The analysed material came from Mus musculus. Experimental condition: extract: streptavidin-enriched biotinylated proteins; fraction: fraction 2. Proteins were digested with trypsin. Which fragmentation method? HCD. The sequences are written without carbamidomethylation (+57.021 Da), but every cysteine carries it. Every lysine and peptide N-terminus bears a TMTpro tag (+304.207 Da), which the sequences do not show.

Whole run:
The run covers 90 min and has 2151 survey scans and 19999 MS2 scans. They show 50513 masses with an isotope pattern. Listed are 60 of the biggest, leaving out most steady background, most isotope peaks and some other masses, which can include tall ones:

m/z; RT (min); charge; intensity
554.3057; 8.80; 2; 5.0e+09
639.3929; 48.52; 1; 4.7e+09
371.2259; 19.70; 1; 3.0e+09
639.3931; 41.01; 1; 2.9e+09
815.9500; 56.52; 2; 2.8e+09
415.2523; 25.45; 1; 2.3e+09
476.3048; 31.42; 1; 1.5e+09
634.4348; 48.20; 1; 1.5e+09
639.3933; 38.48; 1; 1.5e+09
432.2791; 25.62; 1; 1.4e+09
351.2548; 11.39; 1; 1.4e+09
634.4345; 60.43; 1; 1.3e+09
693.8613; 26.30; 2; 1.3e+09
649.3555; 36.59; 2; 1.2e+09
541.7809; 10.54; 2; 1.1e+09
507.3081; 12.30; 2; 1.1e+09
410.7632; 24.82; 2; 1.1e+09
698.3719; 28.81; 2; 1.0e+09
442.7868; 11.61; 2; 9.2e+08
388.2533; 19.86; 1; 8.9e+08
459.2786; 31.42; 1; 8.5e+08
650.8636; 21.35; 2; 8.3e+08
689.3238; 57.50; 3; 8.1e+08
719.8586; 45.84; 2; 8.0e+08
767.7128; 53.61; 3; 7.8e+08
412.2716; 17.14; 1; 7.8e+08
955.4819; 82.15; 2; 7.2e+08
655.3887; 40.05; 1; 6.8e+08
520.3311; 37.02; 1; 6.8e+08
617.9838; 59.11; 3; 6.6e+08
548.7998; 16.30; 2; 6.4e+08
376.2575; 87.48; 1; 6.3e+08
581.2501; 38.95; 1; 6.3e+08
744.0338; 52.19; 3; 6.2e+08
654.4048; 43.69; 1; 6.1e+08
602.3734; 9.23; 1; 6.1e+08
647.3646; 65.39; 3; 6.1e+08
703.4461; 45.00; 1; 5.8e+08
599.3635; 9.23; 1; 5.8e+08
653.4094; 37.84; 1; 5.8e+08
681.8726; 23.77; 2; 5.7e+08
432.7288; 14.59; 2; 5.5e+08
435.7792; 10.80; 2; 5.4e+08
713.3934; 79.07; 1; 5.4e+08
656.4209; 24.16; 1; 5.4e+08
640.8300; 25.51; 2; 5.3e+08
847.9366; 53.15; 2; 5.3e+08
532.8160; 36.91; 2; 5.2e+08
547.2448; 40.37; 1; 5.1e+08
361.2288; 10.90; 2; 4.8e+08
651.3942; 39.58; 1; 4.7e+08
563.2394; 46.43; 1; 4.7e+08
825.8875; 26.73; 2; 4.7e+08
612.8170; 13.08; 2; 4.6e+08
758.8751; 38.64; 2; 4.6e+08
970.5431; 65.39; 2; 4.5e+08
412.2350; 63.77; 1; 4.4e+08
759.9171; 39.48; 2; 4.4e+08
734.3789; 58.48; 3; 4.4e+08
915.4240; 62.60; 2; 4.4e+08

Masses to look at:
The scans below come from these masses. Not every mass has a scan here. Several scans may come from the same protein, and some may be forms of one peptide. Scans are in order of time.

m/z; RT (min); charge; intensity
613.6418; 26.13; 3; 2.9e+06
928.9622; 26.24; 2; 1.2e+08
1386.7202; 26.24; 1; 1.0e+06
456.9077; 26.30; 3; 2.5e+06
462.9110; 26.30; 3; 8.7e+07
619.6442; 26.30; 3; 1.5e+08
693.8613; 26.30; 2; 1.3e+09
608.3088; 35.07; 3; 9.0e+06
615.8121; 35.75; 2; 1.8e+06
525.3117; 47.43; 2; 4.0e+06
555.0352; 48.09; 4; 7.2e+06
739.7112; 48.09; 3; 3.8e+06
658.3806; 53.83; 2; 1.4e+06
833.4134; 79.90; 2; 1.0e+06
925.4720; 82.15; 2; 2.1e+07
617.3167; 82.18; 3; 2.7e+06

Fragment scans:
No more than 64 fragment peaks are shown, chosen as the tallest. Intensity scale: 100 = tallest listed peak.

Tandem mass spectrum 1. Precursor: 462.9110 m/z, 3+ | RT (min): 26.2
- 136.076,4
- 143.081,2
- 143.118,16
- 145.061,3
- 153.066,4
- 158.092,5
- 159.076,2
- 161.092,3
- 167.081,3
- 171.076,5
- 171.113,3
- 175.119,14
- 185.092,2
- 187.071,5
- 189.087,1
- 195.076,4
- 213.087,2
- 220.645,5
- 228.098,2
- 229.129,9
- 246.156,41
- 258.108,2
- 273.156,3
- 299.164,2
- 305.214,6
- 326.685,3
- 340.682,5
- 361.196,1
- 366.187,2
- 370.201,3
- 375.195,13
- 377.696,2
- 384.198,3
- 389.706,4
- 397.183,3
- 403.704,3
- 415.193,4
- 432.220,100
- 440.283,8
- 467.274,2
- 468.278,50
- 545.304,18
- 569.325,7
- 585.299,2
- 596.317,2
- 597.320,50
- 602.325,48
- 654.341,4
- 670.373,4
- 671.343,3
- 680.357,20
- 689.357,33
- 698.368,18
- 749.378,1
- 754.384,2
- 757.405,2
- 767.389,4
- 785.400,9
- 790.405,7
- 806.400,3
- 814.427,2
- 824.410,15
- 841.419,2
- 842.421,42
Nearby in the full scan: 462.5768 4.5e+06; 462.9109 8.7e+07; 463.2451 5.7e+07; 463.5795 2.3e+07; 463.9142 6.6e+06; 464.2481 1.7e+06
Assigned peaks:
mz,ion
432.220,y4
597.320,b2
468.278,b1
602.325,y6
842.421,b5
246.156,y2
689.357,y7
680.357,b3-H2O
545.304,y5
698.368,b3
143.118,internal GI-CO
824.410,b5-H2O
175.119,y1
375.195,y3
785.400,b4
229.129,y2-NH3
440.283,a1
569.325,a2
790.405,y8
305.214,whole tag
171.076,internal TS-H2O
158.092,y1-NH3
187.071,internal GE
136.076,immonium Y
415.193,y4-NH3
767.389,b4-H2O
670.373,a3
145.061,internal SG
671.343,y7-H2O
161.092,internal TS-CO
171.113,internal GI
273.156,y5++
159.076,internal GE-CO
757.405,a4
814.427,a5
258.108,internal GEA
585.299,y6-NH3
189.087,internal TS
Sequence: YETSGIGEAR
How sure: 99%
Alternative assignments: none
Source protein: Syntaxin-binding protein 1 (Stxbp1, O08599)

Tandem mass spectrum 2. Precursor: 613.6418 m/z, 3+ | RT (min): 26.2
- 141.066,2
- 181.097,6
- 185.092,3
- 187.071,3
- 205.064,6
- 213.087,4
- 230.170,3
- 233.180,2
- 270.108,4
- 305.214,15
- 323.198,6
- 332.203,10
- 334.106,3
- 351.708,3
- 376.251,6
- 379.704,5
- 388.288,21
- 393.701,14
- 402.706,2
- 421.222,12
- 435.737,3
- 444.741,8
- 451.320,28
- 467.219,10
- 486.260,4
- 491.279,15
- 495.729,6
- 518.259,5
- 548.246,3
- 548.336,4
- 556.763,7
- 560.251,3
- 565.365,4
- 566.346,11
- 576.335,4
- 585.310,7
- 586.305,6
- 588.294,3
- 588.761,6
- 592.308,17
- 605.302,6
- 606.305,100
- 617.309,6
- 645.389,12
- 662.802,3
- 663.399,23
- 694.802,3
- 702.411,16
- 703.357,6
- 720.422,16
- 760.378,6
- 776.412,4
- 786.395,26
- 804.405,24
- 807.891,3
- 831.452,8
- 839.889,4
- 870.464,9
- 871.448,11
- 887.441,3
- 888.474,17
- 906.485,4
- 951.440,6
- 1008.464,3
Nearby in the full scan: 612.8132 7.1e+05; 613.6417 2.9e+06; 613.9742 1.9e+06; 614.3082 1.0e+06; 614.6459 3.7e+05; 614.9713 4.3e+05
Assigned peaks:
mz,ion
606.305,b3
451.320,y1
786.395,b5-H2O
804.405,b5
663.399,y3
592.308,precursor-CH4SO+++
888.474,y6
720.422,y4
702.411,y4-H2O
491.279,b2
305.214,whole tag
645.389,y3-H2O
566.346,y2
871.448,y6-NH3
332.203,y3++
870.464,y6-H2O
444.741,y6++
831.452,y5
585.310,y9-CH4SO++
951.440,b6
376.251,b1
323.198,y3-H2O++
617.309,y9++
703.357,b4
205.064,internal M(+15.99)G
518.259,y7++
486.260,y7-CH4SO++
270.108,internal GPD
213.087,internal DP
776.412,a5
548.336,y2-H2O
351.708,y4-H2O++
588.294,b3-H2O
887.441,b6-CH4SO
435.737,y6-H2O++
1008.464,b7
185.092,internal DP-CO
Sequence: ADDPTM(+15.99)GE(-18.01)GPDK
How sure: 90%
Alternative assignments: none
Source protein: Syntaxin-binding protein 1 (Stxbp1, O08599)

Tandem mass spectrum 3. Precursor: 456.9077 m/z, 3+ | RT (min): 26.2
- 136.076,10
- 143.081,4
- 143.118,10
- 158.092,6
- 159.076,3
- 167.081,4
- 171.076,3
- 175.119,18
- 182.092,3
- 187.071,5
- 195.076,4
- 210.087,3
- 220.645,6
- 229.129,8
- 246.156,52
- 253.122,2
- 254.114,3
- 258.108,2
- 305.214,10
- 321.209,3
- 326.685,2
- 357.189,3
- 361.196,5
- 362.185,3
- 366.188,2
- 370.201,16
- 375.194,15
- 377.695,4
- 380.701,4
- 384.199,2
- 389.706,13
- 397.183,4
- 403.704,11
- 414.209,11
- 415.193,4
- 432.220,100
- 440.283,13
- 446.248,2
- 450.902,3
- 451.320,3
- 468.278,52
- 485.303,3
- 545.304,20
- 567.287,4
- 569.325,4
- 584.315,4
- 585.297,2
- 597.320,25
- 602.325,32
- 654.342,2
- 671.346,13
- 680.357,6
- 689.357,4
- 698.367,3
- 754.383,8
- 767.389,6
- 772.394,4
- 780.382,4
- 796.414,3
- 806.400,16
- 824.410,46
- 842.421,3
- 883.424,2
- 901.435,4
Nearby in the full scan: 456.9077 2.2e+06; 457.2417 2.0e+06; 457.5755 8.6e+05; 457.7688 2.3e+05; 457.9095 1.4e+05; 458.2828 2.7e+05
Compared with scan 1, this peptide measures about 18.01 Da lighter. The peaks in common include that scan's b2, b3, y1, y2, y3, y4, y5 and y6. Shifted by that mass: that scan's b4 to 767.389, b5 to 824.410, y7 to 671.346, y8 to 772.394.
Assigned peaks:
mz,ion
432.220,y4
246.156,y2
468.278,b1
824.410,b5
602.325,y6
597.320,b2
545.304,y5
175.119,y1
806.400,b5-H2O
375.194,y3
671.346,y7
440.283,a1
414.209,y4-H2O
305.214,whole tag
136.076,immonium Y
754.383,y8-H2O
229.129,y2-NH3
158.092,y1-NH3
767.389,b4
680.357,b3-H2O
187.071,internal GE
569.325,a2
415.193,y4-NH3
772.394,y8
584.315,y6-H2O
377.695,y8-H2O++
901.435,y9
143.081,internal TS(-18.01)-CO
796.414,a5
698.367,b3
357.189,y3-H2O
159.076,internal GE-CO
171.076,internal TS(-18.01)
450.902,precursor-H2O+++
258.108,internal GEA
883.424,y9-H2O
585.297,y6-NH3
Sequence: YETS(-18.01)GIGEAR
How sure: 65%
Alternative assignments: YET(-18.01)SGIGEAR (prob. 25%)
These differ only in where the modification sits.
Source protein: Syntaxin-binding protein 1 (Stxbp1, O08599)

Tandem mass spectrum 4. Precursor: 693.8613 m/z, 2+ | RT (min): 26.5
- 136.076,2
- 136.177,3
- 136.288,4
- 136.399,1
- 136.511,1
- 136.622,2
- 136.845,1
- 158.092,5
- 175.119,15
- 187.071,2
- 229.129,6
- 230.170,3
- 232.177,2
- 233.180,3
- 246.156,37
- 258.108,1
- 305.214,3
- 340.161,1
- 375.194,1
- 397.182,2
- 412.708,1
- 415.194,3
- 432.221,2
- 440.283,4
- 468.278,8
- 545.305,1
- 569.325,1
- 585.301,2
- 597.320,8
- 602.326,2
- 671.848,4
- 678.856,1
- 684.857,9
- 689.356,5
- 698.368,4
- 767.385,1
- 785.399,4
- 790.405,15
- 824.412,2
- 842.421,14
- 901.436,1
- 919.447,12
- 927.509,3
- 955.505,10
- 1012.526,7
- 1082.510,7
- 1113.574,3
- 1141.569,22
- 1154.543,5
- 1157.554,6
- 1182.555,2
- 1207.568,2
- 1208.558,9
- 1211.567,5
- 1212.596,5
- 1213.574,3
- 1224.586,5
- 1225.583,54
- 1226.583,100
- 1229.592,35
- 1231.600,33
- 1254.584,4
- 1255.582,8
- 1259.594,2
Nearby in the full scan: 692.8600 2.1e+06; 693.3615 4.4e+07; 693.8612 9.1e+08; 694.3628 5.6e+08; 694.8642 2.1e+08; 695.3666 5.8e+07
Same neutral mass as scan 1, in a different charge state and at about the same time. The peaks in common include that scan's y1, y2, y3, y4, y5, y6, y7 and y8.
Assigned peaks:
mz,ion
246.156,y2
1141.569,b8
790.405,y8
175.119,y1
842.421,b5
919.447,y9
955.505,b6
684.857,precursor-H2O++
597.320,b2
468.278,b1
1012.526,b7
229.129,y2-NH3
1212.596,b9
158.092,y1-NH3
689.356,y7
698.368,b3
440.283,a1
785.399,b4
305.214,whole tag
415.194,y4-NH3
927.509,a6
1113.574,a8
602.326,y6
432.221,y4
824.412,b5-H2O
136.076,immonium Y
585.301,y6-NH3
375.194,y3
258.108,internal GEA
569.325,a2
901.436,y9-H2O
545.305,y5
767.385,b4-H2O
Sequence: YETSGIGEAR
How sure: 99%
Alternative assignments: none
Source protein: Syntaxin-binding protein 1 (Stxbp1, O08599)

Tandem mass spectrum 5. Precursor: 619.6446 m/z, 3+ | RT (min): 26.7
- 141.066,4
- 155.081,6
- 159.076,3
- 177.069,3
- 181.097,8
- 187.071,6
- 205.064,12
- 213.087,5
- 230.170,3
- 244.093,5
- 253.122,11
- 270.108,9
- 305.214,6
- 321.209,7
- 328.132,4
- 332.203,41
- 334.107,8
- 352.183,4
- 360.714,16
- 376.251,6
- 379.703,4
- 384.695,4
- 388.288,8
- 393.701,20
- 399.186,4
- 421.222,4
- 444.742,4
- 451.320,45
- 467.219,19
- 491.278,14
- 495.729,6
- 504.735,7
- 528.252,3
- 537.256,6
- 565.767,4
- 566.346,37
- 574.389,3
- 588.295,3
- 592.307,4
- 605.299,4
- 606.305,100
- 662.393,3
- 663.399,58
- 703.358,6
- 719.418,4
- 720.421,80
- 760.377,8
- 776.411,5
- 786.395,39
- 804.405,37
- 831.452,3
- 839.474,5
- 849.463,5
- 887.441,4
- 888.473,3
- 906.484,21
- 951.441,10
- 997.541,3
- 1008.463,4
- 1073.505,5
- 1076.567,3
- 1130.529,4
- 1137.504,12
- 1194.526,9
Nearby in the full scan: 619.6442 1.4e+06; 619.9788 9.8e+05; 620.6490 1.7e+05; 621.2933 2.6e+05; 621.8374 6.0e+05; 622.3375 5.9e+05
Against scan 2, the neutral mass is about 18.01 Da heavier. Recurring here: scan 2's b5, b6, b7, y1, y2, y3, y3++ and y4. Moved by the same mass: that scan's y5 to 849.463, y6 to 906.484.
Assigned peaks:
mz,ion
606.305,b3
720.421,y4
663.399,y3
451.320,y1
332.203,y3++
786.395,b5-H2O
566.346,y2
804.405,b5
906.484,y6
360.714,y4++
491.278,b2
1137.504,b8
205.064,internal M(+15.99)G
951.441,b6
270.108,internal GPD
1194.526,b9
334.107,internal M(+15.99)GE
305.214,whole tag
187.071,internal GE
703.358,b4
155.081,internal GP
376.251,b1
849.463,y5
1073.505,b8-CH4SO
244.093,internal GEG
776.411,a5
213.087,internal DP
1008.463,b7
887.441,b6-CH4SO
1130.529,b9-CH4SO
444.742,y6-H2O++
177.069,internal M(+15.99)G-CO
831.452,y5-H2O
588.295,b3-H2O
888.473,y6-H2O
159.076,internal GE-CO
Sequence: ADDPTM(+15.99)GEGPDK
How sure: 99%
Alternative assignments: none
Source protein: Syntaxin-binding protein 1 (Stxbp1, O08599)

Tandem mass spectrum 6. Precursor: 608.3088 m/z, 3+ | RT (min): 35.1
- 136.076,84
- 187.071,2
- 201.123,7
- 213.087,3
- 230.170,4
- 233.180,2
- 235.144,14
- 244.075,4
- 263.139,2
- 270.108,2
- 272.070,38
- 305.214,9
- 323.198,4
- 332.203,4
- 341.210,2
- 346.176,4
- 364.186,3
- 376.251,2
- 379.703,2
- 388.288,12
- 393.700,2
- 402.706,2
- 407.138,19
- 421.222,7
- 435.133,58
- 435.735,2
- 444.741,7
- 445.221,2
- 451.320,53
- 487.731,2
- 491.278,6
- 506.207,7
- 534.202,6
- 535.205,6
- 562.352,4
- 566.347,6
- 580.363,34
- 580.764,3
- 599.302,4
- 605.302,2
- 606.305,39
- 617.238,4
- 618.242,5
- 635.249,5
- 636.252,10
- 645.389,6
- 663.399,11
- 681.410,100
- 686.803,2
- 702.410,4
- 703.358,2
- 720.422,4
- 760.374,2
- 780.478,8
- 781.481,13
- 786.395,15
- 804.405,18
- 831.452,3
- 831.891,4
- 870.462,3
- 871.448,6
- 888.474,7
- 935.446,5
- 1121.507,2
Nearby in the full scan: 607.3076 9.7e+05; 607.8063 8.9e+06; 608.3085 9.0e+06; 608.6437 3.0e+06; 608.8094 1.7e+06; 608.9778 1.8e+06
Relative to scan 2, the neutral mass is about 16.00 Da lighter. Recurring here: that scan's y1, y2, y3, y3++, y4, y5, y6 and y6++. Shifted by that mass: that scan's b6 to 935.446.
Assigned peaks:
mz,ion
451.320,y1
606.305,b3
804.405,b5
786.395,b5-H2O
663.399,y3
305.214,whole tag
888.474,y6
444.741,y6++
566.347,y2
645.389,y3-H2O
491.278,b2
871.448,y6-NH3
935.446,b6
332.203,y3++
720.422,y4
702.410,y4-H2O
323.198,y3-H2O++
870.462,y6-H2O
831.452,y5
703.358,b4
435.735,y6-H2O++
376.251,b1
270.108,internal GPD
Sequence: ADDPTMGE(-18.01)GPDK
How sure: 80%
Alternative assignments: another sequence or form (prob. 20%)
Source protein: Syntaxin-binding protein 1 (Stxbp1, O08599), if the peptide is right

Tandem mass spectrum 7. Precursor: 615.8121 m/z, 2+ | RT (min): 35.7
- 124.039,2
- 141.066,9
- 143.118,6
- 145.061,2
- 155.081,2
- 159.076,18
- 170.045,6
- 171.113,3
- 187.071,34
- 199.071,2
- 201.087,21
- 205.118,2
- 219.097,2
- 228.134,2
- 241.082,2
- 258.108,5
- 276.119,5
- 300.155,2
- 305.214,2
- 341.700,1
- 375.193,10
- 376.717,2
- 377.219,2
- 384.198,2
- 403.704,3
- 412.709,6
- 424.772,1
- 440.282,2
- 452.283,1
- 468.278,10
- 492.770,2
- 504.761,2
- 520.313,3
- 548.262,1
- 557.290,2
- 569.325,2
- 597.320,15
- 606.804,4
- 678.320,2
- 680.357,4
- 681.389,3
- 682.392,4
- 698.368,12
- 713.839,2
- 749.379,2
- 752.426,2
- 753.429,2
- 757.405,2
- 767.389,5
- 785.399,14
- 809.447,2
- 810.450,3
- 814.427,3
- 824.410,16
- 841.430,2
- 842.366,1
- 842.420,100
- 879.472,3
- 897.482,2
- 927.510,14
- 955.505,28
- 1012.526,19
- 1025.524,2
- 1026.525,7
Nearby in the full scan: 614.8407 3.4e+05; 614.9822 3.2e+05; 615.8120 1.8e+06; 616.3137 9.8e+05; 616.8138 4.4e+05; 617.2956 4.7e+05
Relative to scan 4, this peptide measures about 156.10 Da lighter. The peaks in common include that scan's b1, b2, b3, b4, b5, b6 and b7. Moved by the same mass: scan 4's y3 to 219.097 (y2 here), y4 to 276.119 (y3 here).
Assigned peaks:
mz,ion
842.420,b5
187.071,internal GE
955.505,b6
201.087,y2-H2O
1012.526,b7
159.076,internal GE-CO
824.410,b5-H2O
597.320,b2
785.399,b4
927.510,a6
698.368,b3
468.278,b1
143.118,internal GI-CO
276.119,y3
767.389,b4-H2O
258.108,y3-H2O
606.804,precursor-H2O++
680.357,b3-H2O
171.113,internal GI
814.427,a5
569.325,a2
228.134,internal GIG
440.282,a1
305.214,whole tag
300.155,internal IGE
219.097,y2
757.405,a4
145.061,internal SG
Sequence: YETSGIGEA
How sure: 99%
Alternative assignments: none
Source protein: Syntaxin-binding protein 1 (Stxbp1, O08599)

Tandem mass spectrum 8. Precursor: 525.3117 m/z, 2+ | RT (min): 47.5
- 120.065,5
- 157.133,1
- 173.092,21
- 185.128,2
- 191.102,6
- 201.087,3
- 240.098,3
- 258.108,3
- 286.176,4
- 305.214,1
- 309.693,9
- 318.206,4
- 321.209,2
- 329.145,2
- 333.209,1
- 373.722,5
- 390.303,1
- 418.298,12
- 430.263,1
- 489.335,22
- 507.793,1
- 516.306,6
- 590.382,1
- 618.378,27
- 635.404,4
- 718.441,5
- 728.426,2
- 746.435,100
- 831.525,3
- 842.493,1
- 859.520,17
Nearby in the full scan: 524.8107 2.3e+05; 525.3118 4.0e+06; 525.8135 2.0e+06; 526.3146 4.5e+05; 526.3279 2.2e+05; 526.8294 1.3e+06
Assigned peaks:
mz,ion
746.435,b4
618.378,b3
489.335,b2
173.092,y2-H2O
859.520,b5
418.298,b1
516.306,precursor-H2O++
191.102,y2
718.441,a4
120.065,y1
286.176,y3-H2O
240.098,internal EQ-H2O
831.525,a5
201.087,internal AE
258.108,internal EQ
185.128,internal IA
728.426,b4-H2O
329.145,internal AEQ
590.382,a3
842.493,b5-NH3
157.133,internal IA-CO
390.303,a1
305.214,whole tag
Sequence: LAEQIAT
How sure: 99%
Alternative assignments: none
Source protein: Syntaxin-binding protein 1 (Stxbp1, O08599)

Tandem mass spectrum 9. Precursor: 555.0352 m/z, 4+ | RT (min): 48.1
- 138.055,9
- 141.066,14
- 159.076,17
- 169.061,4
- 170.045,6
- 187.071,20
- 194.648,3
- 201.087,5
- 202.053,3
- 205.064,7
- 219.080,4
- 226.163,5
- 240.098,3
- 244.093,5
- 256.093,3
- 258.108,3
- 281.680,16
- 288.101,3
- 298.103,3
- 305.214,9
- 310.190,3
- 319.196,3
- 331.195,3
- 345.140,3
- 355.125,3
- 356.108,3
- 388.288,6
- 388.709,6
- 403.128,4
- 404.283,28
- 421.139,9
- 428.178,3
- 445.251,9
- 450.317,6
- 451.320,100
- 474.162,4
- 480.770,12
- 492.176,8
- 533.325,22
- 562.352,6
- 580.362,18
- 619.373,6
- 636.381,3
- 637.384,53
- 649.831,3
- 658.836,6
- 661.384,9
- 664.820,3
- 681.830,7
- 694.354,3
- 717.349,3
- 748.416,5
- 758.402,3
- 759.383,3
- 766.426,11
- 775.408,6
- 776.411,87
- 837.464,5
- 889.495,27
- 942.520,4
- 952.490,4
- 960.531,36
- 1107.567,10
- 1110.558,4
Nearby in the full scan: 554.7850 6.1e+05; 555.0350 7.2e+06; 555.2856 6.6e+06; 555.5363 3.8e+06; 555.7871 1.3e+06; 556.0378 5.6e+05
Assigned peaks:
mz,ion
451.320,y1
776.411,b4
637.384,y3
960.531,b6
404.283,b1
889.495,b5
533.325,b2
187.071,internal DA
580.362,y2
159.076,internal GT
281.680,y2-H2O++
141.066,internal GT-H2O
766.426,y4
1107.567,b7
421.139,internal M(+15.99)GTD
661.384,b3
305.214,whole tag
205.064,internal M(+15.99)G
619.373,y3-H2O
562.352,y2-H2O
201.087,internal AE
748.416,y4-H2O
226.163,y1++
244.093,internal QD
837.464,y5
942.520,b6-H2O
219.080,internal AM(+15.99)
1110.558,y8
952.490,y6
258.108,internal EQ
319.196,y3++
664.820,y10++
240.098,internal EQ-H2O
758.402,b4-H2O
345.140,internal GTDA
310.190,y3-H2O++
759.383,b4-NH3
Sequence: VEQDLAM(+15.99)GTDAEGEK
How sure: 99%
Alternative assignments: none
Source protein: Syntaxin-binding protein 1 (Stxbp1, O08599)

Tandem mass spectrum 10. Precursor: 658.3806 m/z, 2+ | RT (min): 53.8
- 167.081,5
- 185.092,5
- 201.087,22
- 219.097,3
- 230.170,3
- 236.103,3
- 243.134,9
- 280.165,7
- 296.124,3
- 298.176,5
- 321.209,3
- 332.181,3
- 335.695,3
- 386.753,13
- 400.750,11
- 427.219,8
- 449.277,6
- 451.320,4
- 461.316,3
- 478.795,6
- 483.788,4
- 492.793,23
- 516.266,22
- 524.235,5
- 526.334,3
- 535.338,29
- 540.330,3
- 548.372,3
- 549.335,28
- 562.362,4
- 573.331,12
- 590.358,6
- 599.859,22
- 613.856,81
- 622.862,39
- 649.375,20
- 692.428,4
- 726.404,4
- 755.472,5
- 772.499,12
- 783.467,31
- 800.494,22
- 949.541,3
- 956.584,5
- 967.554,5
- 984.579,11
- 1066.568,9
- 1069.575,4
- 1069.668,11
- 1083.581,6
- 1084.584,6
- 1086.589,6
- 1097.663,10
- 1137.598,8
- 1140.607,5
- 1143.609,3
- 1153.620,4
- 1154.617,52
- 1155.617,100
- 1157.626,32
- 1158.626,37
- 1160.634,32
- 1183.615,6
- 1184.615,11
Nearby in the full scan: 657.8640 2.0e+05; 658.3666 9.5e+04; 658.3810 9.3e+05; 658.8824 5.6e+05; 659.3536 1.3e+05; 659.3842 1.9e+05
Assigned peaks:
mz,ion
613.856,b8++
783.467,b4-NH3
549.335,b7++
492.793,b6++
201.087,y2-H2O
800.494,b4
516.266,y5
649.375,precursor-H2O++
772.499,a4
573.331,b2-NH3
1069.668,a7
984.579,b6
400.750,b4++
1097.663,b7
427.219,internal PSLE
280.165,internal LPS-H2O
449.277,b5++
590.358,b2
967.554,b6-NH3
956.584,a6
298.176,internal LPS
726.404,y7
562.362,a2
483.788,b6-H2O++
540.330,b7-H2O++
461.316,b1
332.181,y3
219.097,y2
Sequence: REPLPSLEA
How sure: 95%
Alternative assignments: REPIPSLEA (prob. 5%)
Leucine and isoleucine cannot be told apart here.
Source protein: Syntaxin-binding protein 1 (Stxbp1, O08599) (or a close relative)

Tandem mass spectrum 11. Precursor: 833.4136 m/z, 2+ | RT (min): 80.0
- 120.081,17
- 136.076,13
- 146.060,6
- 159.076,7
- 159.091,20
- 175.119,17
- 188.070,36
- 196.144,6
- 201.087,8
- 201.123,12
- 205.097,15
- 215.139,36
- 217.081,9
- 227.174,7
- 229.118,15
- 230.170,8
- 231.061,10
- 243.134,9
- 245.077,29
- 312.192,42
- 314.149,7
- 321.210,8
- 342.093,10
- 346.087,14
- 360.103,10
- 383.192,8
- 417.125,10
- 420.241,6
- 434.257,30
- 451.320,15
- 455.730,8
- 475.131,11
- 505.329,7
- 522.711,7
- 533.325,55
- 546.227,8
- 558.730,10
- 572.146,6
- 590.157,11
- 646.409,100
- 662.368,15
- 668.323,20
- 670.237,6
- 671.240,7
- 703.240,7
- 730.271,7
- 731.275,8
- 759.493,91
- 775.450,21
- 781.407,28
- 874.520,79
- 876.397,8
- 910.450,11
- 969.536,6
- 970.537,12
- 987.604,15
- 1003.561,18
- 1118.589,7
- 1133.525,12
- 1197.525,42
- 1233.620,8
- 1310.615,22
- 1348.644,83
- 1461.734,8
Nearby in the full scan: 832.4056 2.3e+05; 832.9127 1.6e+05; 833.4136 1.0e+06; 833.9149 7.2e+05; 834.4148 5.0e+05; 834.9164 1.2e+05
Assigned peaks:
mz,ion
646.409,b3
759.493,b4
1348.644,b9
874.520,b5
533.325,b2
434.257,b1
245.077,internal DE
159.091,immonium W
1003.561,b6
229.118,internal LD
205.097,y1
346.087,internal DDD
201.123,internal LD-CO
475.131,internal DEDD
360.103,internal DED
231.061,internal DD
342.093,internal DED-H2O
217.081,internal DE-CO
1233.620,b8
1461.734,b10
505.329,a2
1118.589,b7
227.174,internal LL
Sequence: EVLLDEDDDLW
How sure: 99%
Alternative assignments: none
Source protein: Syntaxin-binding protein 1 (Stxbp1, O08599)

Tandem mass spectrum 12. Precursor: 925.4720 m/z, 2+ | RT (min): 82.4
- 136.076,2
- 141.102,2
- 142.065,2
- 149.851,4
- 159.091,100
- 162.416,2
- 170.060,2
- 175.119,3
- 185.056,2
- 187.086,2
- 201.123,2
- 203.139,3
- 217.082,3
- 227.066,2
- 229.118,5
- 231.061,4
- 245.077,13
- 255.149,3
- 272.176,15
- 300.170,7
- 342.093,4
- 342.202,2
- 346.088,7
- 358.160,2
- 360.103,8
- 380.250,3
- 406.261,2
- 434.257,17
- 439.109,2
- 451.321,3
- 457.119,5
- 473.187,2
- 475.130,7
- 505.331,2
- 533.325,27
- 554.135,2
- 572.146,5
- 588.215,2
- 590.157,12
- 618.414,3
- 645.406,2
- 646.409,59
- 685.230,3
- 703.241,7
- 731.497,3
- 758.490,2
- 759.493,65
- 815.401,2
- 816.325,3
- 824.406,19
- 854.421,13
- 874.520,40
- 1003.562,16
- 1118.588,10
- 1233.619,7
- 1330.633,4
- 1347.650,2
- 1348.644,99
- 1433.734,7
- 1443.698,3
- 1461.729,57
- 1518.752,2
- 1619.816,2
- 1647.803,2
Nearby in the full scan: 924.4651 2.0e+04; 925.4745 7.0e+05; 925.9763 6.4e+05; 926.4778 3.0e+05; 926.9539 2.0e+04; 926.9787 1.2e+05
Against scan 11, the neutral mass is about 184.12 Da heavier. Shared peaks include scan 11's b3, b4, b5, b6, b7, b8, b9 and b10.
Assigned peaks:
mz,ion
159.091,immonium W
1348.644,b9
759.493,b4
646.409,b3
1461.729,b10
874.520,b5
533.325,b2
434.257,b1
1003.562,b6
272.176,internal LW-CO
245.077,internal DE
1118.588,b7
360.103,internal DED
1433.734,a10
346.088,internal DDD
475.130,internal DEDD
300.170,internal LW
1233.619,b8
229.118,internal LD
1330.633,b9-H2O
231.061,internal DD
342.093,internal DED-H2O
203.139,y2
217.082,internal DE-CO
618.414,a3
731.497,a4
201.123,internal LD-CO
505.331,a2
406.261,a1
1619.816,a11
342.202,internal LLD
1647.803,b11
227.066,internal DE-H2O
473.187,internal LDED
358.160,internal LDE
Sequence: EVLLDEDDDLWIA
How sure: 99%
Alternative assignments: none
Source protein: Syntaxin-binding protein 1 (Stxbp1, O08599)

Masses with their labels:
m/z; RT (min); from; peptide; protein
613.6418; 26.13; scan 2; ADDPTM(+15.99)GE(-18.01)GPDK; Stxbp1
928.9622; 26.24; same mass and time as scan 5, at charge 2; ADDPTM(+15.99)GEGPDK; Stxbp1
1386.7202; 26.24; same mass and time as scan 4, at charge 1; YETSGIGEAR; Stxbp1
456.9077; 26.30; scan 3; YETS(-18.01)GIGEAR (site uncertain); Stxbp1
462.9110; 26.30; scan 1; YETSGIGEAR; Stxbp1
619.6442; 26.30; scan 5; ADDPTM(+15.99)GEGPDK; Stxbp1
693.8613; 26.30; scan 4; YETSGIGEAR; Stxbp1
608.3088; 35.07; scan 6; ADDPTMGE(-18.01)GPDK (uncertain); Stxbp1, if the peptide is right
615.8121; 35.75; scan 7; YETSGIGEA; Stxbp1
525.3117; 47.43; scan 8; LAEQIAT; Stxbp1
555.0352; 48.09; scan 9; VEQDLAM(+15.99)GTDAEGEK; Stxbp1
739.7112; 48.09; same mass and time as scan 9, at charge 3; VEQDLAM(+15.99)GTDAEGEK; Stxbp1
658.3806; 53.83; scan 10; REPLPSLEA; Stxbp1 (or a close relative)
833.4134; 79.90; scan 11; EVLLDEDDDLW; Stxbp1
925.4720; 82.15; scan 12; EVLLDEDDDLWIA; Stxbp1
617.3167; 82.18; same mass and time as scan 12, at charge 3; EVLLDEDDDLWIA; Stxbp1

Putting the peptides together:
- Scans 1, 2, 3, 4, 5, 7, 8, 9, 10, 11 and 12: 8 peptides of Syntaxin-binding protein 1 (Stxbp1, O08599). These scans cover residues 65-73, 172-178, 214-225, 266-275, 278-290 and 368-382 of its 594 residues. 1 of the peptides could also come from a close relative. Scan 6 may belong here too.